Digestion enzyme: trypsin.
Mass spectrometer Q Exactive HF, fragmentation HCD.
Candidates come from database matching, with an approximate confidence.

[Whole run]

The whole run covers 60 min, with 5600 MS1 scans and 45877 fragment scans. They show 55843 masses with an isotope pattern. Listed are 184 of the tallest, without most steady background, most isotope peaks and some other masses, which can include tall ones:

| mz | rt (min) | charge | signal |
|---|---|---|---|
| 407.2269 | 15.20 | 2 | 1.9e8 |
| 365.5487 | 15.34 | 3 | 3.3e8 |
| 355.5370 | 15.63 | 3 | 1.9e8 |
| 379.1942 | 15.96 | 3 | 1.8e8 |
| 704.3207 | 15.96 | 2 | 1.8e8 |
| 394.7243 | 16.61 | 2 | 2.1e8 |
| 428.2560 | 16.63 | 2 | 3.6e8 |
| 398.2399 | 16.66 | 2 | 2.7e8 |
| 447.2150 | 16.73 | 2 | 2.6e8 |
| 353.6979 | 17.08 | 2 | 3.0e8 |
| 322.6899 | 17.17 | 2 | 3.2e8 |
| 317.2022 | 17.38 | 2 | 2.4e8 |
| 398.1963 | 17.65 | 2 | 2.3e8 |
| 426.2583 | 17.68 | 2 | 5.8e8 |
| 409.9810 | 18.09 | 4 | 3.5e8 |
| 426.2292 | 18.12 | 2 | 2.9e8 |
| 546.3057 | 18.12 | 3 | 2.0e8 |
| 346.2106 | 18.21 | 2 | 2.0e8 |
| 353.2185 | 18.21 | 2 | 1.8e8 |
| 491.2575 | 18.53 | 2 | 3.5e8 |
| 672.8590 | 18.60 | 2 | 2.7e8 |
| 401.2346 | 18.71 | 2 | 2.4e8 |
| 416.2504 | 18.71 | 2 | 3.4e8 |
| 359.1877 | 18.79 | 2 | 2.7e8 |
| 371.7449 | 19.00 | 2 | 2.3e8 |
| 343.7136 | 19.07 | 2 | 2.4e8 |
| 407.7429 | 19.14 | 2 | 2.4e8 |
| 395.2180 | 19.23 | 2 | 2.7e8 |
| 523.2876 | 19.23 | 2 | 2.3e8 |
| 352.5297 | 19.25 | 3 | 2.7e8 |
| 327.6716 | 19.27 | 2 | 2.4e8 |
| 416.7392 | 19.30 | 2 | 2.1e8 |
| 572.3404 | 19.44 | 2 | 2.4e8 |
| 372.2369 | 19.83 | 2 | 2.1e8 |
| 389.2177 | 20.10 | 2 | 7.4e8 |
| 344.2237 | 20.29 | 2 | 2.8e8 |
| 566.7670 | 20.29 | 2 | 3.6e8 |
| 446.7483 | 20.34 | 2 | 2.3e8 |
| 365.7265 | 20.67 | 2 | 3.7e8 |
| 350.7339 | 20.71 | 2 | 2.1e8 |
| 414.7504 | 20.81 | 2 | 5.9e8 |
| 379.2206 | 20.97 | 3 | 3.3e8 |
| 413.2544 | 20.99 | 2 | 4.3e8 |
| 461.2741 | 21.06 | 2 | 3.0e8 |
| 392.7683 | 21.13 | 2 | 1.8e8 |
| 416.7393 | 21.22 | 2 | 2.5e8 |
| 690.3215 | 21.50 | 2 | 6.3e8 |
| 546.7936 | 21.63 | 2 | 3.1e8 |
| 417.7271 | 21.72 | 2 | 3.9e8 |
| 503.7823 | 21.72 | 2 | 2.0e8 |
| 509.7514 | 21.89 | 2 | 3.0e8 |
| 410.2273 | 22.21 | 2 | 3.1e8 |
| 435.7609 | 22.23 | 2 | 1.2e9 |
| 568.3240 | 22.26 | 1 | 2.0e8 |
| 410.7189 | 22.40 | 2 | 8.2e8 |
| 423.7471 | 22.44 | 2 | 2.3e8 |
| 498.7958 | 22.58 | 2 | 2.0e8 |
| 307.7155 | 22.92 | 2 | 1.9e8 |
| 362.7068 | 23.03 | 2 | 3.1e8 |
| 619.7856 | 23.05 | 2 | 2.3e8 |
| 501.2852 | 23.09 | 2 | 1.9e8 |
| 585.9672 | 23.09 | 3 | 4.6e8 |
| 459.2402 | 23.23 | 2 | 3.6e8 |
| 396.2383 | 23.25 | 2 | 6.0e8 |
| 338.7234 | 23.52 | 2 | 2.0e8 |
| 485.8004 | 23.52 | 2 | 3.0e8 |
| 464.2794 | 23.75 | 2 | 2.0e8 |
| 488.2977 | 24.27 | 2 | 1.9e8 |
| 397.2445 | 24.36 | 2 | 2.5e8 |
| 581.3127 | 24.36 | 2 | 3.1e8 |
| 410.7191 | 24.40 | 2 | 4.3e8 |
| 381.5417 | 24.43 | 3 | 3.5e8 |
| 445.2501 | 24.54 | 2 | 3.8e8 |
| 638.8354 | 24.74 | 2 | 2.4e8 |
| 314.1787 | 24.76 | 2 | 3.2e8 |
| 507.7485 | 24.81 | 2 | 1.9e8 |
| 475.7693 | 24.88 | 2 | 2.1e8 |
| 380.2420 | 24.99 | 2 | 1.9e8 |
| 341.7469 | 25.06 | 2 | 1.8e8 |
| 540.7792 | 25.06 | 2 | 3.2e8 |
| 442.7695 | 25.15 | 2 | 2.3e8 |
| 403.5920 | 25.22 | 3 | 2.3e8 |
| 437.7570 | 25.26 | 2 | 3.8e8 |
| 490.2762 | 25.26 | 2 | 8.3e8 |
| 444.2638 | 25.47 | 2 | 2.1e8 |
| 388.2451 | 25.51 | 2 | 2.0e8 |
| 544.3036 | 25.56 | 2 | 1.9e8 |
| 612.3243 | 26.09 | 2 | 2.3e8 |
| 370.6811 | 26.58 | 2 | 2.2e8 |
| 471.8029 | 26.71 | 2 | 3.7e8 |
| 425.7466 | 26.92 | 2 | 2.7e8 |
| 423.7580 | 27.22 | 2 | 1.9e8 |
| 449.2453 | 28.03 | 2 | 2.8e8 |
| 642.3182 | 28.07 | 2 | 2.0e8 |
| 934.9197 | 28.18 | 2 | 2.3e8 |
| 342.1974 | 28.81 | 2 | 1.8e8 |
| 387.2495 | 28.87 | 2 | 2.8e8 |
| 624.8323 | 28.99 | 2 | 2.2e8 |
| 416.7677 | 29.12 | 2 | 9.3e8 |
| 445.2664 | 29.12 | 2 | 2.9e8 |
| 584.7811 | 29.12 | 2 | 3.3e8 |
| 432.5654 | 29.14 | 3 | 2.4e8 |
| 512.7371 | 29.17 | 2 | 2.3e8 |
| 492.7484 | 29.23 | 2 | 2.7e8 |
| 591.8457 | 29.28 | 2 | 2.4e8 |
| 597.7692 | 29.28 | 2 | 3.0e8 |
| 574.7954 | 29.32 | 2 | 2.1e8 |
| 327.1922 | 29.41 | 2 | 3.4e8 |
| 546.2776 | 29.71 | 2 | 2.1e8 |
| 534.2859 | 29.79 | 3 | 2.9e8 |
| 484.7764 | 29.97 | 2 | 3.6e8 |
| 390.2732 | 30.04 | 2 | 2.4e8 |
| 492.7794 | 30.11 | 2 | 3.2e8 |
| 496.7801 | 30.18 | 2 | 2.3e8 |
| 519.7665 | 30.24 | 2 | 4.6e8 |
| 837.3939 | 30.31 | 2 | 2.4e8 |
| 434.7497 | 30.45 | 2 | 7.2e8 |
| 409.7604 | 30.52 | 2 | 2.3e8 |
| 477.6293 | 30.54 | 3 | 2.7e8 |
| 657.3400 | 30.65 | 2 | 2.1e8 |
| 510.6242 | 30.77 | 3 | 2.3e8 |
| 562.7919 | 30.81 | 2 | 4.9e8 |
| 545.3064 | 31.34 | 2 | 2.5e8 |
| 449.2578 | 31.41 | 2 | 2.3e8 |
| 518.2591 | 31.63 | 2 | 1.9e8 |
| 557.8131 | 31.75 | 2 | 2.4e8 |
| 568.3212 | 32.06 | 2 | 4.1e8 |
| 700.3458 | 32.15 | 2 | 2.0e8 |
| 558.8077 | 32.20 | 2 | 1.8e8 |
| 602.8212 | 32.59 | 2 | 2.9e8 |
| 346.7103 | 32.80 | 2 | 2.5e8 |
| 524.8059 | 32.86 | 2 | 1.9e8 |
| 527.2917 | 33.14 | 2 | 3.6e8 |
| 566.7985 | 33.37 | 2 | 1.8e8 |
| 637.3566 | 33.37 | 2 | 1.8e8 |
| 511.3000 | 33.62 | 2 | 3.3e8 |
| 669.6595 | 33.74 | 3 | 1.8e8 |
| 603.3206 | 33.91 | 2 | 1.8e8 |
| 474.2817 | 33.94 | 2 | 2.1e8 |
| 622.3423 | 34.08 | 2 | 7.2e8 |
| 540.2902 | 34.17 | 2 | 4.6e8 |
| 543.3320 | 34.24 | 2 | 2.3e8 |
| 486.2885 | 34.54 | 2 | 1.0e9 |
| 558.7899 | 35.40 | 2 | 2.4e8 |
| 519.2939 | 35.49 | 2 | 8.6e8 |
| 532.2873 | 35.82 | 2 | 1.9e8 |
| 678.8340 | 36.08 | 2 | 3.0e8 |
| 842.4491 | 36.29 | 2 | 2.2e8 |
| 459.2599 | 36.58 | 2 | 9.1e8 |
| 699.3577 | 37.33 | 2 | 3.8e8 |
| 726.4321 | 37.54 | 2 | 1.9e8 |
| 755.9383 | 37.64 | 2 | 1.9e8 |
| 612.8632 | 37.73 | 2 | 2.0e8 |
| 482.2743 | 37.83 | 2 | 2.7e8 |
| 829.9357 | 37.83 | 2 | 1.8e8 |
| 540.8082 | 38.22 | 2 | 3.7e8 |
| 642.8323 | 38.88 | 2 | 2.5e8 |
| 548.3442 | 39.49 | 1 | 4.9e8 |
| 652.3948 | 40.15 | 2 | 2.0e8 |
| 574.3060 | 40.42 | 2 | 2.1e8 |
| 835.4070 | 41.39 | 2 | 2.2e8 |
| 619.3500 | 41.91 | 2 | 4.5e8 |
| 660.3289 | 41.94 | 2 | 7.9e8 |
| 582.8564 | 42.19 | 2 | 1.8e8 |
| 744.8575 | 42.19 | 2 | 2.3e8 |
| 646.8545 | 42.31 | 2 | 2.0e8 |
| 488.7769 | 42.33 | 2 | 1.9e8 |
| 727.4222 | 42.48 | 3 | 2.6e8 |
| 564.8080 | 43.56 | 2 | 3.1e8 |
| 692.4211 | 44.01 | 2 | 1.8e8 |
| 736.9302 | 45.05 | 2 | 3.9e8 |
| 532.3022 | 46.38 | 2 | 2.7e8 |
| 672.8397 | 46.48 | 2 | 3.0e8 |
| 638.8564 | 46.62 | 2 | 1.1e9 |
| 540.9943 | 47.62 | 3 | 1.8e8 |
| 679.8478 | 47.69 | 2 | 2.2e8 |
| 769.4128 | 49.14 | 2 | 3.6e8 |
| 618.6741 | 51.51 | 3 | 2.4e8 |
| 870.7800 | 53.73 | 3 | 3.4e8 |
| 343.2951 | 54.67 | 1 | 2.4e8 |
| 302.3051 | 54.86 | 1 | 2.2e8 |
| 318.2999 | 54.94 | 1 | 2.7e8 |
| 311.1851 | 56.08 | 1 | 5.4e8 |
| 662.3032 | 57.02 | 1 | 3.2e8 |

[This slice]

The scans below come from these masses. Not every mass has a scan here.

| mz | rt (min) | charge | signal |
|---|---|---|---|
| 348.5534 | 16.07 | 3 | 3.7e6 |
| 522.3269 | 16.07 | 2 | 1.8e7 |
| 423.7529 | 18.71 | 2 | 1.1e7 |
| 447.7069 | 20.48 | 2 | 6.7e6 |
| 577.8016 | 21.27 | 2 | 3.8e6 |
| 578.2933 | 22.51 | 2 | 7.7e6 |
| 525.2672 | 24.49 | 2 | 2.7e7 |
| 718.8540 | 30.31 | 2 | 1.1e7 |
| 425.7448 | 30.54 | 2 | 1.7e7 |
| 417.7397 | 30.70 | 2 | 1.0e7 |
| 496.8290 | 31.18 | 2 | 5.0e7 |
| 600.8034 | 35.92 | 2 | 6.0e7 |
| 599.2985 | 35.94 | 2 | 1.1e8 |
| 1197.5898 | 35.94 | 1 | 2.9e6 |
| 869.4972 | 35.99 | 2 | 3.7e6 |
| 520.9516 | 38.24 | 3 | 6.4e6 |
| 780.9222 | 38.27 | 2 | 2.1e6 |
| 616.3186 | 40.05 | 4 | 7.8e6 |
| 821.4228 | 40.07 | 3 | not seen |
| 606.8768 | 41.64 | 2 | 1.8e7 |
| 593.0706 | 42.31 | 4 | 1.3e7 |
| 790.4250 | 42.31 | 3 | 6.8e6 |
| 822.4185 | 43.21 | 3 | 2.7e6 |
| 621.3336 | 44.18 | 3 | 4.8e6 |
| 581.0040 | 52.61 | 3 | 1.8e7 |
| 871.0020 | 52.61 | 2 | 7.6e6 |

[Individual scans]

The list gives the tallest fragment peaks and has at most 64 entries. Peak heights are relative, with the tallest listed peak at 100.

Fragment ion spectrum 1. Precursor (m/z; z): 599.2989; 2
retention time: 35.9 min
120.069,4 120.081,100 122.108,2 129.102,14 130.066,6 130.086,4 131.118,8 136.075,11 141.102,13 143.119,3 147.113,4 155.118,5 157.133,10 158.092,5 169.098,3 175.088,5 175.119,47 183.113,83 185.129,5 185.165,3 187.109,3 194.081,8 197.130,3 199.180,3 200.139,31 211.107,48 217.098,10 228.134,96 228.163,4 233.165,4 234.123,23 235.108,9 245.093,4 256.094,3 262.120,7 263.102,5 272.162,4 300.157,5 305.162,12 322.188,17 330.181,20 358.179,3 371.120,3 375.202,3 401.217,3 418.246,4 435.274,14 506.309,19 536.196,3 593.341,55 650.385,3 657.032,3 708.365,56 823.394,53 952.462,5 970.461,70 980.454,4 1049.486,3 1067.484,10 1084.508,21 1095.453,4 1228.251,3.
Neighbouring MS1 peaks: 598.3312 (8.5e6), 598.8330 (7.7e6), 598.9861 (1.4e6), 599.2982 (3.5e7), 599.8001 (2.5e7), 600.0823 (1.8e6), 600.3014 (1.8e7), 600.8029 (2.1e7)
Interpreted peaks:
175.119 → y1 +R
322.188 → y2 +F
435.274 → y3 +L
506.309 → y4 +A
593.341 → y5 +S
708.365 → y6 +D
823.394 → y7 +D
970.461 → y8 +F
1084.508 → y9 +N
228.134 → b2 +LN
375.202 → b3 +F
158.092 → y1-NH3
305.162 → y2-NH3
418.246 → y3-NH3
1067.484 → y9-NH3
211.107 → b2-NH3
358.179 → b3-NH3
200.139 → a2
157.133 → internal-AL-CO
185.129 → internal-AL
234.123 → internal-NF-CO
235.108 → internal-FD-CO
262.120 → internal-NF
263.102 → internal-FD
272.162 → internal-SAL
120.081 → immonium F
Peptide candidates: {"LNFDDSALFR": "99%"}

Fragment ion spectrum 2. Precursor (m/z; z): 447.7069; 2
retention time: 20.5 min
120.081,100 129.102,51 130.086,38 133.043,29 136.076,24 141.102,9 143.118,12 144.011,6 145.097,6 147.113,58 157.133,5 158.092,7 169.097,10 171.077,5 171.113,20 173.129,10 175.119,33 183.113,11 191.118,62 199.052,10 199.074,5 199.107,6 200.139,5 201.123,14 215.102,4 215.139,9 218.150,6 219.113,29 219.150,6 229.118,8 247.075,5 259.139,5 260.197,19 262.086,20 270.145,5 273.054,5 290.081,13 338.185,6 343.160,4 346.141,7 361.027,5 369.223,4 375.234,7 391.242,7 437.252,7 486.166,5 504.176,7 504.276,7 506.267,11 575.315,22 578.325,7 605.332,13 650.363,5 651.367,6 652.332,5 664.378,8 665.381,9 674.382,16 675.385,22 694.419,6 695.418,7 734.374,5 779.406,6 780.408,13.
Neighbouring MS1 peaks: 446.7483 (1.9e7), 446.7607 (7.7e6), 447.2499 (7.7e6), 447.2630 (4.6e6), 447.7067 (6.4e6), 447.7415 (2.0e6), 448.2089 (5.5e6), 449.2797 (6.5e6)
Interpreted peaks:
147.113 → y1 +K
260.197 → y2 +L
391.242 → y3 +M
506.267 → y4 +D
605.332 → y5 +V
734.374 → y6 +E
290.081 → b2 +C(+57.02)E
504.176 → b4 +VD
129.102 → y1-H2O
130.086 → y1-NH3
486.166 → b4-H2O
133.043 → a1
262.086 → a2
346.141 → internal-VDM
Peptide candidates: {"C(+57.02)EVDMLK": "99%"}
Another precursor seems to contribute: AFVAEVTR, 2+, precursor 446.75. Ions: y1 175.119, b2 219.113, y3 375.234, y4 504.276, y5 575.315, y6 674.382

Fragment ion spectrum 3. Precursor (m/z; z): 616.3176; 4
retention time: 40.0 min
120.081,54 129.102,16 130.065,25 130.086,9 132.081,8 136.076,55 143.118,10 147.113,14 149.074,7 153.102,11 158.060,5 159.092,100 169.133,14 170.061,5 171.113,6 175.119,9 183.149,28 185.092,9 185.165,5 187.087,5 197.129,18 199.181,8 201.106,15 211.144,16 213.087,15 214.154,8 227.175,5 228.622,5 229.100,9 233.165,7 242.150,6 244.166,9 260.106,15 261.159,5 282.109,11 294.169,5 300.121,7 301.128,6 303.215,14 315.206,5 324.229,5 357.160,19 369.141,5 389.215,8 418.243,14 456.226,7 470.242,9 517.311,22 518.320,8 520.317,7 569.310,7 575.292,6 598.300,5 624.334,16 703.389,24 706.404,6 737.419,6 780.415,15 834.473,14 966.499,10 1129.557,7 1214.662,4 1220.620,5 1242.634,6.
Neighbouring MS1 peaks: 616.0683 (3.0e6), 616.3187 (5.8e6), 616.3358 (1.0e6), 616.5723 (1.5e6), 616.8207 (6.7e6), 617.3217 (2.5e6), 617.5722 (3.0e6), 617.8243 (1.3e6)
Interpreted peaks:
147.113 → y1 +K
624.334 → y6
737.419 → y7 +L
834.473 → y8 +P
1220.620 → y12
294.169 → b2 +RH
780.415 → b6
966.499 → b7 +W
1129.557 → b8 +Y
1242.634 → b9 +I
129.102 → y1-H2O
130.086 → y1-NH3
282.109 → internal-PDS-H2O
300.121 → internal-PDS
120.081 → immonium F
136.076 → immonium Y
159.092 → immonium W
Peptide candidates: {"RHPFLEWYIPDSSPLGYSGLK": "90%"}

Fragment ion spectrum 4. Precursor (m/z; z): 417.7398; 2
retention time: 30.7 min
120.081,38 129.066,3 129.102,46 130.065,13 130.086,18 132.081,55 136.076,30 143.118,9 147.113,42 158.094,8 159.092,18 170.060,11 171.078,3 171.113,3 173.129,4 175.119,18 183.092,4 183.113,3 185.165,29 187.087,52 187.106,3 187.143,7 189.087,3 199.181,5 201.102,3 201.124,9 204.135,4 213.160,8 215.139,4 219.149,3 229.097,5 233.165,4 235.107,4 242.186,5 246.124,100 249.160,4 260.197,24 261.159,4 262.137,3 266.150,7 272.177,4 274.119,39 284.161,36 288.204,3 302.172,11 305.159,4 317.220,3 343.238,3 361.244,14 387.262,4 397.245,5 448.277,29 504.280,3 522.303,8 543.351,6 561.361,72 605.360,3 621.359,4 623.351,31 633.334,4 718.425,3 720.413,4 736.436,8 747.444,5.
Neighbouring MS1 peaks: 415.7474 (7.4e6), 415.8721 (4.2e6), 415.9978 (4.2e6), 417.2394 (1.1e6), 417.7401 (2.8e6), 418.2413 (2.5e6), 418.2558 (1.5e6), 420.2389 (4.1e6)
Interpreted peaks:
147.113 → y1 +K
260.197 → y2 +L
361.244 → y3 +T
448.277 → y4 +S
561.361 → y5 +L
747.444 → y6 +W
274.119 → b2 +SW
129.102 → y1-H2O
130.086 → y1-NH3
242.186 → y2-H2O
343.238 → y3-H2O
543.351 → y5-H2O
272.177 → y5-H2O++
246.124 → a2
171.078 → internal-ST-H2O
173.129 → internal-LS-CO
183.113 → internal-LS-H2O
187.143 → internal-TL-CO
189.087 → internal-ST
201.124 → internal-LS
215.139 → internal-TL
284.161 → internal-LST-H2O
302.172 → internal-LST
159.092 → immonium W
Peptide candidates: {"SWLSTLK": "99%"}

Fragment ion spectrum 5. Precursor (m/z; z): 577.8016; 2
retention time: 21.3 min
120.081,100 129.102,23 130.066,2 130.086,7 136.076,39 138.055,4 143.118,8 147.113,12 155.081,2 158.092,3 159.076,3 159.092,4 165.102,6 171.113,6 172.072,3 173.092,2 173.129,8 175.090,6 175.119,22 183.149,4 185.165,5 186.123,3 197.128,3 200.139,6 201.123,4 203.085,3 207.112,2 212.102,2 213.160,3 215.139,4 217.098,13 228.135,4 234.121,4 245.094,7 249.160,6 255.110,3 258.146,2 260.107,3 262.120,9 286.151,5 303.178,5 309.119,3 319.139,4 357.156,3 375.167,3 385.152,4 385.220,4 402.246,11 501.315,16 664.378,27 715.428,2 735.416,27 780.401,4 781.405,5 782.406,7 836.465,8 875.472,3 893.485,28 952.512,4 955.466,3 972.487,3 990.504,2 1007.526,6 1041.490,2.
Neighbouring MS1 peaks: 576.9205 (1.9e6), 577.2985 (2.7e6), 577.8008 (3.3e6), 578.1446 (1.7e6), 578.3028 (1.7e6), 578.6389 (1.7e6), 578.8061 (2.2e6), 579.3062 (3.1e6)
Interpreted peaks:
175.119 → y1 +R
303.178 → y2 +Q
402.246 → y3 +V
501.315 → y4 +V
664.378 → y5 +Y
735.416 → y6 +A
836.465 → y7 +T
893.485 → y8 +G
1007.526 → y9 +N
262.120 → b2 +FN
319.139 → b3 +G
158.092 → y1-NH3
286.151 → y2-NH3
385.220 → y3-NH3
875.472 → y8-H2O
990.504 → y9-NH3
245.094 → b2-NH3
234.121 → a2
155.081 → internal-TA-H2O
159.076 → internal-GT
172.072 → internal-NG
173.092 → internal-TA
200.139 → internal-VQ-CO
228.135 → internal-VQ
120.081 → immonium F
136.076 → immonium Y
Peptide candidates: {"FNGTAYVVQR": "99%"}

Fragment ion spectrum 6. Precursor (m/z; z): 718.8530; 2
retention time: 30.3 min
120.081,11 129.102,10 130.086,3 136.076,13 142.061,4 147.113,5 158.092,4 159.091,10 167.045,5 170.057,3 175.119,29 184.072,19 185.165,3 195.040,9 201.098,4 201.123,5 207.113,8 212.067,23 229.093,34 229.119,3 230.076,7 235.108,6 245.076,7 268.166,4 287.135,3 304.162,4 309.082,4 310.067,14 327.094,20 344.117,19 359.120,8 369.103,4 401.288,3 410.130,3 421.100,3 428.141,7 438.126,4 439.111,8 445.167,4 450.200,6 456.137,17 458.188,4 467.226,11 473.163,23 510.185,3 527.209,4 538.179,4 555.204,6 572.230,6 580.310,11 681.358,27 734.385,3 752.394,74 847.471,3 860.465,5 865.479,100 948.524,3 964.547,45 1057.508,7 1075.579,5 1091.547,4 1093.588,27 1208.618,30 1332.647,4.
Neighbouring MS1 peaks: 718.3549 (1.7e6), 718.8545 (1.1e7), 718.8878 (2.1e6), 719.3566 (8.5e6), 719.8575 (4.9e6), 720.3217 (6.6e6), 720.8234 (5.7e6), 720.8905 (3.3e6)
Interpreted peaks:
175.119 → y1 +R
304.162 → y2 +E
467.226 → y3 +Y
580.310 → y4 +L
681.358 → y5 +T
752.394 → y6 +A
865.479 → y7 +I
964.547 → y8 +V
1093.588 → y9 +E
1208.618 → y10 +D
229.093 → b2 +NN
344.117 → b3 +D
473.163 → b4 +E
572.230 → b5 +V
158.092 → y1-NH3
287.135 → y2-NH3
450.200 → y3-NH3
734.385 → y6-H2O
847.471 → y7-H2O
1075.579 → y9-H2O
212.067 → b2-NH3
327.094 → b3-NH3
456.137 → b4-NH3
555.204 → b5-NH3
201.098 → a2
445.167 → a4
201.123 → internal-EV-CO
229.119 → internal-EV
230.076 → internal-ND
245.076 → internal-DE
359.120 → internal-NDE
458.188 → internal-NDEV
136.076 → immonium Y
Peptide candidates: {"NNDEVIATLYER": "99%"}

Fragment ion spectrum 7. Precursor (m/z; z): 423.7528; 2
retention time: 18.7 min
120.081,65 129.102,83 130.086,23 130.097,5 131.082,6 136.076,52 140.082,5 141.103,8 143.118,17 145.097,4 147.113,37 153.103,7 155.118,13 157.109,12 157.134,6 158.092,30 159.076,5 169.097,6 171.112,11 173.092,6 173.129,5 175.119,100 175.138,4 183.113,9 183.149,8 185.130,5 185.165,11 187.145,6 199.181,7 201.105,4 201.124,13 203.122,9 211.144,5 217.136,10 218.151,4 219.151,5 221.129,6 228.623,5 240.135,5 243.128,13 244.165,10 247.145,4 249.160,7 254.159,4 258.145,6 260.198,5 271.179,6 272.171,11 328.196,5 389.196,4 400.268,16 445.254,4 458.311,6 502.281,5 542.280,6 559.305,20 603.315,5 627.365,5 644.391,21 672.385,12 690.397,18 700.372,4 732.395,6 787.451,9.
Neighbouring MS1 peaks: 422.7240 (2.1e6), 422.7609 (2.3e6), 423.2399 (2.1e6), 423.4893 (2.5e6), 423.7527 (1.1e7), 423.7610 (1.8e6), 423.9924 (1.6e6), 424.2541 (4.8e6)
Interpreted peaks:
175.119 → y1 +R
458.311 → y4 +LGI
690.397 → y6 +MT
389.196 → b3 +RMT
502.281 → b4 +L
559.305 → b5 +G
672.385 → b6 +I
157.109 → y1-H2O
158.092 → y1-NH3
271.179 → y2-NH3
328.196 → y3-NH3
243.128 → b4-NH3++
542.280 → b5-NH3
644.391 → a6
Peptide candidates: {"RMTLGIR": "98%"}

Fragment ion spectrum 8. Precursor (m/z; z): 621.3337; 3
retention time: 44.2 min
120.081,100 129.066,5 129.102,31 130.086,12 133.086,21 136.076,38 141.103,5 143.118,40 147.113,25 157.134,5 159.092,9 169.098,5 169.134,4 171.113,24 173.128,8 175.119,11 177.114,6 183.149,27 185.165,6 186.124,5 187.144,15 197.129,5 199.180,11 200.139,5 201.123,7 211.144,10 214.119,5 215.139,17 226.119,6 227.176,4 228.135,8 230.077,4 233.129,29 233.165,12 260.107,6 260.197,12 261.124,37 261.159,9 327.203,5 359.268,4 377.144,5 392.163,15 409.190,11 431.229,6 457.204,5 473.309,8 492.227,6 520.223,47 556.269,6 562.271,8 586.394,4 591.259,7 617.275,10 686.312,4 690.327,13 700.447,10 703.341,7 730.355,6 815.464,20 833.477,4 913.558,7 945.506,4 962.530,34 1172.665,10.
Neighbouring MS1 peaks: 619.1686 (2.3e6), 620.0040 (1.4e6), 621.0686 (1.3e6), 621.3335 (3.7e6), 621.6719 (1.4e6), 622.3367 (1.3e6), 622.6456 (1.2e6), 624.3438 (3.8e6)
Interpreted peaks:
147.113 → y1 +K
260.197 → y2 +I
359.268 → y3 +V
473.309 → y4 +N
586.394 → y5 +L
815.464 → y7 +DN
962.530 → y8 +F
1172.665 → y10 +PL
171.113 → b2 +VA
431.229 → b4 +PY
562.271 → b5 +M
690.327 → b6 +Q
129.102 → y1-H2O
130.086 → y1-NH3
945.506 → y8-NH3
143.118 → a2
141.103 → internal-AP-CO
169.098 → internal-AP
183.149 → internal-PL-CO
186.124 → internal-NV-CO
200.139 → internal-NL-CO
211.144 → internal-PL
214.119 → internal-NV
226.119 → internal-QP
228.135 → internal-NL
230.077 → internal-DN
233.129 → internal-PY-CO
233.165 → internal-LF-CO
260.107 → internal-MQ
261.124 → internal-PY
261.159 → internal-LF
327.203 → internal-LNV
377.144 → internal-FDN
392.163 → internal-PYM
457.204 → internal-DNLN
520.223 → internal-PYMQ
617.275 → internal-PYMQP
730.355 → internal-PYMQPL
120.081 → immonium F
136.076 → immonium Y
Peptide candidates: {"VAPYMQPLFDNLNVIK": "99%"}

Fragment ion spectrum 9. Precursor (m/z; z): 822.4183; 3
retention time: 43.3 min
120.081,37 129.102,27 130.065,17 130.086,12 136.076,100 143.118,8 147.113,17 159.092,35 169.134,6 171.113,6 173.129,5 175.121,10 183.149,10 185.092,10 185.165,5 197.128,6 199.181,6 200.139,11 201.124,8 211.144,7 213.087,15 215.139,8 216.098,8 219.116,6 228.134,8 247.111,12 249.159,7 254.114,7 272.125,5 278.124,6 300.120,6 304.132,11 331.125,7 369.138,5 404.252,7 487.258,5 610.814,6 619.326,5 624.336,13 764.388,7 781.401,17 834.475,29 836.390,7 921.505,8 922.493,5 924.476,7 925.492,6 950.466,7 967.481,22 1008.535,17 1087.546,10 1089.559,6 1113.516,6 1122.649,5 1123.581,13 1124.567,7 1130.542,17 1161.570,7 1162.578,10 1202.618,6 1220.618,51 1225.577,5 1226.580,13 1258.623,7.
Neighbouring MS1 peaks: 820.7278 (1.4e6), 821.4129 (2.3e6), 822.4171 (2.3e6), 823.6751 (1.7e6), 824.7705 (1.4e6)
Interpreted peaks:
147.113 → y1 +K
404.252 → y4 +SGL
624.336 → y6 +GY
834.475 → y8 +PL
921.505 → y9 +S
1008.535 → y10 +S
1220.618 → y12 +PD
610.814 → y12++
129.102 → y1-H2O
130.086 → y1-NH3
1202.618 → y12-H2O
143.118 → internal-LG-CO
171.113 → internal-LG
183.149 → internal-IP-CO
185.092 → internal-SP
211.144 → internal-IP
213.087 → internal-PD
254.114 → internal-SSP-H2O
272.125 → internal-SSP
300.120 → internal-PDS
487.258 → internal-PFLE
120.081 → immonium F
136.076 → immonium Y
159.092 → immonium W
Peptide candidates: {"RHPFLEWYIPDSSPLGYSGLK picked at isotope +3": "90%"}

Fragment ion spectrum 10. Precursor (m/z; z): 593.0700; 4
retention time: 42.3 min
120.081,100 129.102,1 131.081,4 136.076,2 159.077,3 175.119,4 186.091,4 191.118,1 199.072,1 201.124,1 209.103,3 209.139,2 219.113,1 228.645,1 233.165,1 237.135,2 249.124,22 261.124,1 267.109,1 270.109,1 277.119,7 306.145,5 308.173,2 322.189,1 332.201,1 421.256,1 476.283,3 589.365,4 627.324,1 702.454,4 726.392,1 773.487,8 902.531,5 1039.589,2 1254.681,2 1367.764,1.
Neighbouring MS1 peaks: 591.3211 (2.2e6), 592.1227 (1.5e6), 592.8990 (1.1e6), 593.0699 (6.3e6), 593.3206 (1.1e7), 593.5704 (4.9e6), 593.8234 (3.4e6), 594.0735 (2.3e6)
Interpreted peaks:
175.119 → y1 +R
476.283 → y4 +STI
589.365 → y5 +L
702.454 → y6 +L
773.487 → y7 +A
902.531 → y8 +E
1039.589 → y9 +H
1254.681 → y11 +SQ
1367.764 → y12 +L
277.119 → b2 +FE
249.124 → a2
131.081 → internal-SA-CO
159.077 → internal-SA
191.118 → internal-AF-CO
201.124 → internal-LS
209.103 → internal-AH
209.139 → internal-HV-CO
219.113 → internal-AF
237.135 → internal-HV
267.109 → internal-HE
306.145 → internal-SAF
308.173 → internal-AHV
322.189 → internal-LAH
421.256 → internal-LAHV
120.081 → immonium F
Peptide candidates: {"FESAFLAHVLSQHEALLSTIR": "99%"}

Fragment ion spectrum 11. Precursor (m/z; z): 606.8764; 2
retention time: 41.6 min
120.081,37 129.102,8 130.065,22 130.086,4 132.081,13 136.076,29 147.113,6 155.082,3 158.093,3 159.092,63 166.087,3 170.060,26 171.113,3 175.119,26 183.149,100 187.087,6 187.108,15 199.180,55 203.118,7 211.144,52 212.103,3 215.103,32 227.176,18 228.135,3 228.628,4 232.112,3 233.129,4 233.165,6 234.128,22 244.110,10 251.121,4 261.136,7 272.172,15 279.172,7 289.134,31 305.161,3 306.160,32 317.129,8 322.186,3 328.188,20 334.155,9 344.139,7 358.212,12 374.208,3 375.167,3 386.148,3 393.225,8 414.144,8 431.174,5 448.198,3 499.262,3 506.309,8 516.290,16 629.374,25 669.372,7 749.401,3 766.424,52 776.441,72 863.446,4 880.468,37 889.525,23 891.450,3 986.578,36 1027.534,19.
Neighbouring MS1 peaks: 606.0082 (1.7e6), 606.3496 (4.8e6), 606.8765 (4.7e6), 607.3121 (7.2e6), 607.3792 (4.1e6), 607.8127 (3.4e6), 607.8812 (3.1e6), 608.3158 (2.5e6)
Interpreted peaks:
175.119 → y1 +R
516.290 → y4 +NNI
629.374 → y5 +I
776.441 → y6 +F
889.525 → y7 +L
986.578 → y8 +P
227.176 → b2 +LI
158.093 → y1-NH3
499.262 → y4-NH3
199.180 → a2
358.212 → internal-PLF
120.081 → immonium F
Peptide candidates: {"LIPLFINNIR": "99%"}

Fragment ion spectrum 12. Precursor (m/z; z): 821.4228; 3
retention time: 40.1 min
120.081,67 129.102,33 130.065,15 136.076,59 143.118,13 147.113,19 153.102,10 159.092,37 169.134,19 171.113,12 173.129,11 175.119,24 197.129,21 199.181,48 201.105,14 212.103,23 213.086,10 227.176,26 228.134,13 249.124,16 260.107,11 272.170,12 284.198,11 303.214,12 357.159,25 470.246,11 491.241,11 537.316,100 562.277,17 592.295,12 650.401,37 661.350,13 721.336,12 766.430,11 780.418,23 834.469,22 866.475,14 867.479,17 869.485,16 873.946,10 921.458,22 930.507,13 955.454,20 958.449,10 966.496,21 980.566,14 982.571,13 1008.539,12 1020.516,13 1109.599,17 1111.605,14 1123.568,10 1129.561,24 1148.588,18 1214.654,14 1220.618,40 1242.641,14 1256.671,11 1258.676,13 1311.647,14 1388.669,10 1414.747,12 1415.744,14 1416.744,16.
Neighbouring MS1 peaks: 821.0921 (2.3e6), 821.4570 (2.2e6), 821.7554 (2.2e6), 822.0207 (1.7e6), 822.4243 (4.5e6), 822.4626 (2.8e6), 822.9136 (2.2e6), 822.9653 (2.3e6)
Same neutral mass as scan 3, in a different charge state and at about the same time. Shared peaks include scan 3's b6, b7, b8, b9, y1, y8 and y12.
Interpreted peaks:
147.113 → y1 +K
834.469 → y8
1008.539 → y10 +SS
1123.568 → y11 +D
1220.618 → y12 +P
780.418 → b6
966.496 → b7 +W
1129.561 → b8 +Y
1242.641 → b9 +I
129.102 → y1-H2O
661.350 → b10-H2O++
1214.654 → a9
120.081 → immonium F
136.076 → immonium Y
159.092 → immonium W
Peptide candidates: {"RHPFLEWYIPDSSPLGYSGLK": "90%"}
Another precursor seems to contribute: LLGTFELTDIPPAPR, 2+, precursor 820.46. Ions: y1 175.119, b2 227.176, y2 272.170, b3 284.198, y5 537.316, y6 650.401, y8 866.475

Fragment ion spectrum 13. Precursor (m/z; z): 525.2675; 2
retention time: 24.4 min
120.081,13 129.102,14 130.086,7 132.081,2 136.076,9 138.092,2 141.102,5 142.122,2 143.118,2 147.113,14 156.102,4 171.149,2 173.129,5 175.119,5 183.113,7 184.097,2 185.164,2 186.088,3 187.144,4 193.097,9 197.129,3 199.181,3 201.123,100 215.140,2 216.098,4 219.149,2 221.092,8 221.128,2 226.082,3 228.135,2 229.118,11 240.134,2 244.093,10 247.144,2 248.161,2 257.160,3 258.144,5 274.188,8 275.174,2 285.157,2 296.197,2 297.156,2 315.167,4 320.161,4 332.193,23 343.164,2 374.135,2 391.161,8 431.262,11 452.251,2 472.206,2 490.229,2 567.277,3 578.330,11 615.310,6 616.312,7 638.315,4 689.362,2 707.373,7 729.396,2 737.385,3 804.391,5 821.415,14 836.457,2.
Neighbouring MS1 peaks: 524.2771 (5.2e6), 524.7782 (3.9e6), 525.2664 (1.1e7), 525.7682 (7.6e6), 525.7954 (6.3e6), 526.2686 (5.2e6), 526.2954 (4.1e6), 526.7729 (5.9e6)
Interpreted peaks:
147.113 → y1 +K
275.174 → y2 +Q
332.193 → y3 +G
431.262 → y4 +V
578.330 → y5 +F
707.373 → y6 +E
821.415 → y7 +N
229.118 → b2 +DL
343.164 → b3 +N
472.206 → b4 +E
129.102 → y1-H2O
130.086 → y1-NH3
257.160 → y2-H2O
258.144 → y2-NH3
689.362 → y6-H2O
804.391 → y7-NH3
201.123 → a2
315.167 → a3
186.088 → internal-GQ
216.098 → internal-NE-CO
219.149 → internal-FV-CO
226.082 → internal-NE-H2O
228.135 → internal-LN
244.093 → internal-NE
247.144 → internal-FV
285.157 → internal-VGQ
391.161 → internal-NEF
490.229 → internal-NEFV
120.081 → immonium F
Peptide candidates: {"DLNEFVGQK": "99%"}

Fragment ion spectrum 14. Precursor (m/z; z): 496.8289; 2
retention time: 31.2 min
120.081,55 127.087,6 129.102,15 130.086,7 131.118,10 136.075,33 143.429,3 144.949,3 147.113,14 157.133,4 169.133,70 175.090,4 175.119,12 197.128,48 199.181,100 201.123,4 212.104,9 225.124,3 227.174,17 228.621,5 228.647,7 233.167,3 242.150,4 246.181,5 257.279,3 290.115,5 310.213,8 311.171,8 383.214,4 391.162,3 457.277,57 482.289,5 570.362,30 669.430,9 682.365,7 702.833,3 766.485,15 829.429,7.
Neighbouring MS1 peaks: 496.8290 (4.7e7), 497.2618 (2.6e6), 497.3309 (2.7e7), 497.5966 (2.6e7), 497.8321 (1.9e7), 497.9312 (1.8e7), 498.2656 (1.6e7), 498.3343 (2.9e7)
Interpreted peaks:
147.113 → y1 +K
246.181 → y2 +V
457.277 → y4 +PN
570.362 → y5 +I
669.430 → y6 +V
766.485 → y7 +P
227.174 → b2 +II
129.102 → y1-H2O
130.086 → y1-NH3
199.181 → a2
169.133 → internal-PV-CO
197.128 → internal-PV
212.104 → internal-PN
310.213 → internal-IPV
311.171 → internal-PNV
Peptide candidates: {"IIPVIPNVK": "95%"}

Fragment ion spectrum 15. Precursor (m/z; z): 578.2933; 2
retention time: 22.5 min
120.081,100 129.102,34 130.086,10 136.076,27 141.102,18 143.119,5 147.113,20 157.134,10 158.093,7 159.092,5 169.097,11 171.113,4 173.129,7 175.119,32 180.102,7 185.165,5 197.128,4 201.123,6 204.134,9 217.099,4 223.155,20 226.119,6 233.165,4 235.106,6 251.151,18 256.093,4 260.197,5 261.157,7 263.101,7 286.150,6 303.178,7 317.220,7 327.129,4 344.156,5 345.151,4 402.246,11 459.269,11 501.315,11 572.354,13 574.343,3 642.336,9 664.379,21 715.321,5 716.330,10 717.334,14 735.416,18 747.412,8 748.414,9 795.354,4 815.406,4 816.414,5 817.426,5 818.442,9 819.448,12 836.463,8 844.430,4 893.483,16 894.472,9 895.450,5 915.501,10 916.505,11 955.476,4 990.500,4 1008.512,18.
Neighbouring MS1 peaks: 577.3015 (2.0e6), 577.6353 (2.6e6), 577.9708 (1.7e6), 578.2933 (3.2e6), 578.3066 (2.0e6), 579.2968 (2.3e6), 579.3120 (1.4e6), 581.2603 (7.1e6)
Compared with scan 5, this peptide measures about 0.98 Da heavier. Recurring here: that scan's y1, y2, y3, y4, y5, y6, y7 and y8. Moved by the same mass: that scan's b2 to 263.101, y9 to 1008.512.
Interpreted peaks:
175.119 → y1 +R
303.178 → y2 +Q
402.246 → y3 +V
501.315 → y4 +V
664.379 → y5 +Y
735.416 → y6 +A
836.463 → y7 +T
893.483 → y8 +G
1008.512 → y9 +N(+0.98)
263.101 → b2 +FN(+0.98)
158.093 → y1-NH3
286.150 → y2-NH3
990.500 → y9-H2O
235.106 → a2
120.081 → immonium F
136.076 → immonium Y
Peptide candidates: {"FN(+0.98)GTAYVVQR": "99%"}

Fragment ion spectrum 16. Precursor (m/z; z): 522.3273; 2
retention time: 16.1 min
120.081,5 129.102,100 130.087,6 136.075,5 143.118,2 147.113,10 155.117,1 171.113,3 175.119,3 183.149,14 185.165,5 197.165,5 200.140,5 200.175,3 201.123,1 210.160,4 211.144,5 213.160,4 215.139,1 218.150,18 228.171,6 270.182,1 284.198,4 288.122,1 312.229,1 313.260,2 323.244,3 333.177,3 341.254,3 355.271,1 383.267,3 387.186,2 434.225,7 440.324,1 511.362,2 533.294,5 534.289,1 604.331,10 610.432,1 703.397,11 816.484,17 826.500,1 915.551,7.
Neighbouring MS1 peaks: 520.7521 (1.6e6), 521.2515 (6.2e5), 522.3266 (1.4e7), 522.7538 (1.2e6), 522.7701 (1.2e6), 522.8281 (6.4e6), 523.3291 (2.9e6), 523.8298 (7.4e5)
Interpreted peaks:
147.113 → y1 +K
218.150 → y2 +A
333.177 → y3 +D
434.225 → y4 +T
533.294 → y5 +V
604.331 → y6 +A
703.397 → y7 +V
816.484 → y8 +I
915.551 → y9 +V
228.171 → b2 +KV
341.254 → b3 +I
440.324 → b4 +V
511.362 → b5 +A
610.432 → b6 +V
826.500 → b8 +TD
129.102 → y1-H2O
130.087 → y1-NH3
200.140 → y2-H2O
201.123 → y2-NH3
210.160 → b2-H2O
211.144 → b2-NH3
323.244 → b3-H2O
200.175 → a2
313.260 → a3
143.118 → internal-VA-CO
171.113 → internal-VA
185.165 → internal-VI-CO
213.160 → internal-VI
270.182 → internal-VAV
284.198 → internal-IVA
288.122 → internal-TDA
312.229 → internal-VIV
383.267 → internal-VIVA
387.186 → internal-AVTD
Peptide candidates: {"KVIVAVTDAK": "99%"}

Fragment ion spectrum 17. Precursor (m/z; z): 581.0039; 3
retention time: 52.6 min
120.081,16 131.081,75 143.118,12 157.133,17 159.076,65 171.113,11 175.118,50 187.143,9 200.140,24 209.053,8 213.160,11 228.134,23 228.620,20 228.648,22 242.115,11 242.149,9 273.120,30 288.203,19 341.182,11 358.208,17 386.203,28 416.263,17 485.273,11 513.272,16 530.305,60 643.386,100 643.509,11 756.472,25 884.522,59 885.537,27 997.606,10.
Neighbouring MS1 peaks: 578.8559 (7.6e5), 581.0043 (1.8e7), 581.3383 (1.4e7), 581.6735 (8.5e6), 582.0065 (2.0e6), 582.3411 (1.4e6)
Interpreted peaks:
175.118 → y1 +R
288.203 → y2 +L
416.263 → y3 +Q
530.305 → y4 +N
643.386 → y5 +L
756.472 → y6 +I
884.522 → y8 +GA
997.606 → y9 +L
159.076 → b2 +SA
273.120 → b3 +N
386.203 → b4 +L
485.273 → b5 +V
513.272 → y4-NH3
131.081 → a2
358.208 → a4
143.118 → internal-VA-CO
171.113 → internal-VA
200.140 → internal-NL-CO
213.160 → internal-LV
228.134 → internal-NL
242.149 → internal-QL
Peptide candidates: {"SANLVASTLGAILNQLR": "99%"}

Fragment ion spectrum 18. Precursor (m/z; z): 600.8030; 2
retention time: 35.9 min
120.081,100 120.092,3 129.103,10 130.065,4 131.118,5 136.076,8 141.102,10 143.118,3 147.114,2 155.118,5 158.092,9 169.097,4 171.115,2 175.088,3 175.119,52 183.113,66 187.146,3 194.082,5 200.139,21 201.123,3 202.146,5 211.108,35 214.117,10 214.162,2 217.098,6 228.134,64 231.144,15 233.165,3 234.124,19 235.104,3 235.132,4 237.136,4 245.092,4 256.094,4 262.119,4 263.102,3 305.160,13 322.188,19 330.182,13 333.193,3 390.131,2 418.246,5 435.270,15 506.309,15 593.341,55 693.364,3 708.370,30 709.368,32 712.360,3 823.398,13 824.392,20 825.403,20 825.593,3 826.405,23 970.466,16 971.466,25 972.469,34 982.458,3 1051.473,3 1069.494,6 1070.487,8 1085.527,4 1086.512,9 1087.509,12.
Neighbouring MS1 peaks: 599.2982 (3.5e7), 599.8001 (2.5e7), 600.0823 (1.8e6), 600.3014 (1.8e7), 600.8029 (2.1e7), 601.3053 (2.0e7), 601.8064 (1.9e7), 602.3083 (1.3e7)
Interpreted peaks:
175.119 → y1 +R
322.188 → y2 +F
435.270 → y3 +L
506.309 → y4 +A
593.341 → y5 +S
708.370 → y6 +D
823.398 → y7 +D
970.466 → y8 +F
228.134 → b2 +LN
158.092 → y1-NH3
305.160 → y2-NH3
418.246 → y3-NH3
211.108 → b2-NH3
200.139 → a2
234.124 → internal-NF-CO
262.119 → internal-NF
263.102 → internal-FD
120.081 → immonium F
709.368 → y6 M+1
971.466 → y8 M+1
972.469 → y8 M+2
Peptide candidates: {"LNFDDSALFR picked at isotope +3": "99%"}

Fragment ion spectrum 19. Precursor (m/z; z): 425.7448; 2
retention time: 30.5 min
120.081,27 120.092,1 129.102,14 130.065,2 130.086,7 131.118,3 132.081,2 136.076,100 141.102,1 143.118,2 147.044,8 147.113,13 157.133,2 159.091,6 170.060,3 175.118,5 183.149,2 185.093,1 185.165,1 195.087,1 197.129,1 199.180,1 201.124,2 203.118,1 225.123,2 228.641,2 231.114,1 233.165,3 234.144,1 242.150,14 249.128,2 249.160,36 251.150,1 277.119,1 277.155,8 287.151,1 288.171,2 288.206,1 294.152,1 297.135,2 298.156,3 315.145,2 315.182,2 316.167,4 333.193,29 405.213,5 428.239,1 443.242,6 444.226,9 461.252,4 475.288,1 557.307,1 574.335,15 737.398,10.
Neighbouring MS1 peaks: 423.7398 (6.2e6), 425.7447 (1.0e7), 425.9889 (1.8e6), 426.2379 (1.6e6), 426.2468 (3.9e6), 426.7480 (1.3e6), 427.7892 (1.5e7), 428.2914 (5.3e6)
Interpreted peaks: none made
Peptide candidates: no reliable match

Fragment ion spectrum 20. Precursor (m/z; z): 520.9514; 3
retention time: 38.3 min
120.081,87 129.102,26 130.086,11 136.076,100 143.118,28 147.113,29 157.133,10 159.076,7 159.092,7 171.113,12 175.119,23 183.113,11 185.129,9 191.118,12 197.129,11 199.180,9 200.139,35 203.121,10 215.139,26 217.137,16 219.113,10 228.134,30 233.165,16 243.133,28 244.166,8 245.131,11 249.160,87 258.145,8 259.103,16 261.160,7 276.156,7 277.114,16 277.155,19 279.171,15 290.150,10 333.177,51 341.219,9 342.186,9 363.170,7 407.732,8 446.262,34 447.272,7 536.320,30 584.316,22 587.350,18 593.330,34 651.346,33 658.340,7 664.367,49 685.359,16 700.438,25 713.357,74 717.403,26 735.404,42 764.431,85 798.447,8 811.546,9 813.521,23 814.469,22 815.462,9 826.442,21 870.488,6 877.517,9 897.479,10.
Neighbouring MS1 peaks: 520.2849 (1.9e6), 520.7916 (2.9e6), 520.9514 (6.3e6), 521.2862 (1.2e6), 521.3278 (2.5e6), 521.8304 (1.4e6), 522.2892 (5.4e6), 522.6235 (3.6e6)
Interpreted peaks:
147.113 → y1 +K
276.156 → y2 +E
333.177 → y3 +G
446.262 → y4 +I
593.330 → y5 +F
664.367 → y6 +A
735.404 → y7 +A
342.186 → b3 +ANR
584.316 → b5 +LE
713.357 → b6 +E
826.442 → b7 +L
897.479 → b8 +A
129.102 → y1-H2O
130.086 → y1-NH3
258.145 → y2-H2O
685.359 → a6
798.447 → a7
290.150 → internal-AAF
120.081 → immonium F
Peptide candidates: {"ANRLEELAAFIGEK": "99%"}

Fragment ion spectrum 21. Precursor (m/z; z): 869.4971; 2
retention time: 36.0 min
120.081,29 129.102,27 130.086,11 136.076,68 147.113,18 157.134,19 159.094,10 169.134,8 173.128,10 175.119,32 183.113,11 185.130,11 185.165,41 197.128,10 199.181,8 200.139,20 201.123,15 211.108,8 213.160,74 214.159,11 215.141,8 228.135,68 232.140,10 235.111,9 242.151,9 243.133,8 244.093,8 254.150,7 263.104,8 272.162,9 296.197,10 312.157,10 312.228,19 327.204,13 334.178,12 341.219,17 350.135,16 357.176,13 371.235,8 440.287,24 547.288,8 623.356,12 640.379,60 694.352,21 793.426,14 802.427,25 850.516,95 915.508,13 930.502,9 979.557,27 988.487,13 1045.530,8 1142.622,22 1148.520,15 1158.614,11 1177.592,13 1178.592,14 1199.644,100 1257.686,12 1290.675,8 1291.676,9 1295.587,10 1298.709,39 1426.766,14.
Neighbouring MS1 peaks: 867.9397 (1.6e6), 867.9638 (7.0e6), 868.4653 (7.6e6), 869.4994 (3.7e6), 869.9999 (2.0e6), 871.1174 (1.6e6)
Interpreted peaks:
175.119 → y1 +R
232.140 → y2 +G
640.379 → y6
850.516 → y8 +PL
979.557 → y9 +E
1142.622 → y10 +Y
1199.644 → y11 +G
1298.709 → y12 +V
1426.766 → y13 +Q
213.160 → b2 +VL
312.228 → b3 +V
440.287 → b4 +Q
623.356 → y6-NH3
185.165 → a2
197.128 → internal-TL-H2O
200.139 → internal-VQ-CO
215.141 → internal-TL
228.135 → internal-VQ
254.150 → internal-TLG-H2O
272.162 → internal-TLG
327.204 → internal-VQV
341.219 → internal-LVQ
350.135 → internal-GYE
136.076 → immonium Y
Peptide candidates: {"VLVQVGYEPLPPTLGR": "99%"}

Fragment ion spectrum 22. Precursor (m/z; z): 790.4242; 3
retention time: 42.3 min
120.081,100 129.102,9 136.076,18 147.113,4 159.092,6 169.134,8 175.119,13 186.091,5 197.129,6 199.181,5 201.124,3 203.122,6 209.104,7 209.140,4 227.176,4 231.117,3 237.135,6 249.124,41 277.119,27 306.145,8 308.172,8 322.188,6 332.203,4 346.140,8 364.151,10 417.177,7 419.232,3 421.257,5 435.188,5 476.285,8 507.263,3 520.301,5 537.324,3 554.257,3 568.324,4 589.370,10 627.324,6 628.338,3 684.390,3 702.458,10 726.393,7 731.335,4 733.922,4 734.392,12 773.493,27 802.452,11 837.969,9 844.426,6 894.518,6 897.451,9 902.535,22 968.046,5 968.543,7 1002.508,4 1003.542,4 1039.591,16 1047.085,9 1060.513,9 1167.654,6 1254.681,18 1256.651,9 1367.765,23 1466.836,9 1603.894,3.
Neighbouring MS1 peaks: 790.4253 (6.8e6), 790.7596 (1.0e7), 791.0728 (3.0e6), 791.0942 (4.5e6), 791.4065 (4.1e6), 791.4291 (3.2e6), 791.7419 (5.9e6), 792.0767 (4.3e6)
The same neutral mass as scan 10, in a different charge state and at about the same time. Recurring here: scan 10's y4, y5, y6, y7, y8, y9, y11 and y12.
Interpreted peaks:
175.119 → y1 +R
476.285 → y4 +STI
589.370 → y5 +L
702.458 → y6 +L
773.493 → y7 +A
902.535 → y8 +E
1039.591 → y9 +H
520.301 → y9++
1167.654 → y10 +Q
1254.681 → y11 +S
1367.765 → y12 +L
684.390 → y12++
1466.836 → y13 +V
733.922 → y13++
1603.894 → y14 +H
802.452 → y14++
837.969 → y15++ +A
894.518 → y16++ +L
968.046 → y17++ +F
1047.085 → y19++ +SA
277.119 → b2 +FE
364.151 → b3 +S
435.188 → b4 +A
1002.508 → b9
346.140 → b3-H2O
417.177 → b4-H2O
249.124 → a2
199.181 → internal-LL-CO
201.124 → internal-LS
209.104 → internal-AH
209.140 → internal-HV-CO
227.176 → internal-LL
237.135 → internal-HV
306.145 → internal-SAF
308.172 → internal-AHV
322.188 → internal-LAH
419.232 → internal-SAFL
421.257 → internal-LAHV
120.081 → immonium F
968.543 → y17++ M+1
Peptide candidates: {"FESAFLAHVLSQHEALLSTIR": "99%"}

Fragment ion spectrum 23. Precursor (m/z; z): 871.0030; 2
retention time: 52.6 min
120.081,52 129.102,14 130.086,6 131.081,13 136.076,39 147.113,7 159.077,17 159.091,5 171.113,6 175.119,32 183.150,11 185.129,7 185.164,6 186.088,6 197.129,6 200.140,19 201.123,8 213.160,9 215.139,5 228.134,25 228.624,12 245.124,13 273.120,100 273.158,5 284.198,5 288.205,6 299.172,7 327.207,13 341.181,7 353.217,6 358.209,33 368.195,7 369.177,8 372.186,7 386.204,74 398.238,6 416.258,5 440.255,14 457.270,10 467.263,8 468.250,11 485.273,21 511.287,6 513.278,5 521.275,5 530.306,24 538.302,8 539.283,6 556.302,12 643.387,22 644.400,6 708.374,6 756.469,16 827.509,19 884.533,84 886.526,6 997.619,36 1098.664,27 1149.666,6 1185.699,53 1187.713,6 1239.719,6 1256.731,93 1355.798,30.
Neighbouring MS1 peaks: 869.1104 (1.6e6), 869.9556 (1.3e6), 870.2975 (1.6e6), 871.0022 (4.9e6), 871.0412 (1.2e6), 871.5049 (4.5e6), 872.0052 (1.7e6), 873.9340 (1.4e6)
Same neutral mass as scan 17, in a different charge state and at about the same time. The peaks in common include that scan's y1, y2, y3, y4, y5, y6, y8 and y9.
Interpreted peaks:
175.119 → y1 +R
288.205 → y2 +L
416.258 → y3 +Q
530.306 → y4 +N
643.387 → y5 +L
756.469 → y6 +I
827.509 → y7 +A
884.533 → y8 +G
997.619 → y9 +L
1098.664 → y10 +T
1185.699 → y11 +S
1256.731 → y12 +A
1355.798 → y13 +V
159.077 → b2 +SA
273.120 → b3 +N
386.204 → b4 +L
485.273 → b5 +V
556.302 → b6 +A
513.278 → y4-NH3
1239.719 → y12-NH3
368.195 → b4-H2O
369.177 → b4-NH3
467.263 → b5-H2O
468.250 → b5-NH3
538.302 → b6-H2O
539.283 → b6-NH3
131.081 → a2
245.124 → a3
358.209 → a4
171.113 → internal-VA
185.129 → internal-AI
185.164 → internal-LV-CO
186.088 → internal-AN
197.129 → internal-TL-H2O
200.140 → internal-NL-CO
213.160 → internal-LV
215.139 → internal-TL
228.134 → internal-NL
284.198 → internal-LVA
299.172 → internal-ANL
398.238 → internal-ANLV
Peptide candidates: {"SANLVASTLGAILNQLR": "99%"}

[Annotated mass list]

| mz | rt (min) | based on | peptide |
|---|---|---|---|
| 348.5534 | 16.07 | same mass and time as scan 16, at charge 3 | KVIVAVTDAK |
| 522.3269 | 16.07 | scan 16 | KVIVAVTDAK |
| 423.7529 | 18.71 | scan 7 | RMTLGIR |
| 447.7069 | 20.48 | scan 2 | C(+57.02)EVDMLK |
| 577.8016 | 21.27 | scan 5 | FNGTAYVVQR |
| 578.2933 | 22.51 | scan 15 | FN(+0.98)GTAYVVQR |
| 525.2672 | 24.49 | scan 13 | DLNEFVGQK |
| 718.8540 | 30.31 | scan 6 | NNDEVIATLYER |
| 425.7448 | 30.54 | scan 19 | no label |
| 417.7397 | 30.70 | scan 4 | SWLSTLK |
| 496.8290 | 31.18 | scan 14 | IIPVIPNVK |
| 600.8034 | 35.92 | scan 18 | LNFDDSALFR picked at isotope +3 |
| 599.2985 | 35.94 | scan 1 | LNFDDSALFR |
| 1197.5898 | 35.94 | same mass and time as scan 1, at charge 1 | LNFDDSALFR |
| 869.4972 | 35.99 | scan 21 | VLVQVGYEPLPPTLGR |
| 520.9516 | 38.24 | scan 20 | ANRLEELAAFIGEK |
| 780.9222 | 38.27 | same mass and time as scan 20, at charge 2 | ANRLEELAAFIGEK |
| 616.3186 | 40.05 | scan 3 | RHPFLEWYIPDSSPLGYSGLK |
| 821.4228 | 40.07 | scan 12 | RHPFLEWYIPDSSPLGYSGLK |
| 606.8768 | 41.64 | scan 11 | LIPLFINNIR |
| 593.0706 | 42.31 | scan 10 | FESAFLAHVLSQHEALLSTIR |
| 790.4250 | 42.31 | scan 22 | FESAFLAHVLSQHEALLSTIR |
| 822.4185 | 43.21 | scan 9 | RHPFLEWYIPDSSPLGYSGLK picked at isotope +3 |
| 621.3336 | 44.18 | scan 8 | VAPYMQPLFDNLNVIK |
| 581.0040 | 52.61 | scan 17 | SANLVASTLGAILNQLR |
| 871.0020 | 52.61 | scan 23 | SANLVASTLGAILNQLR |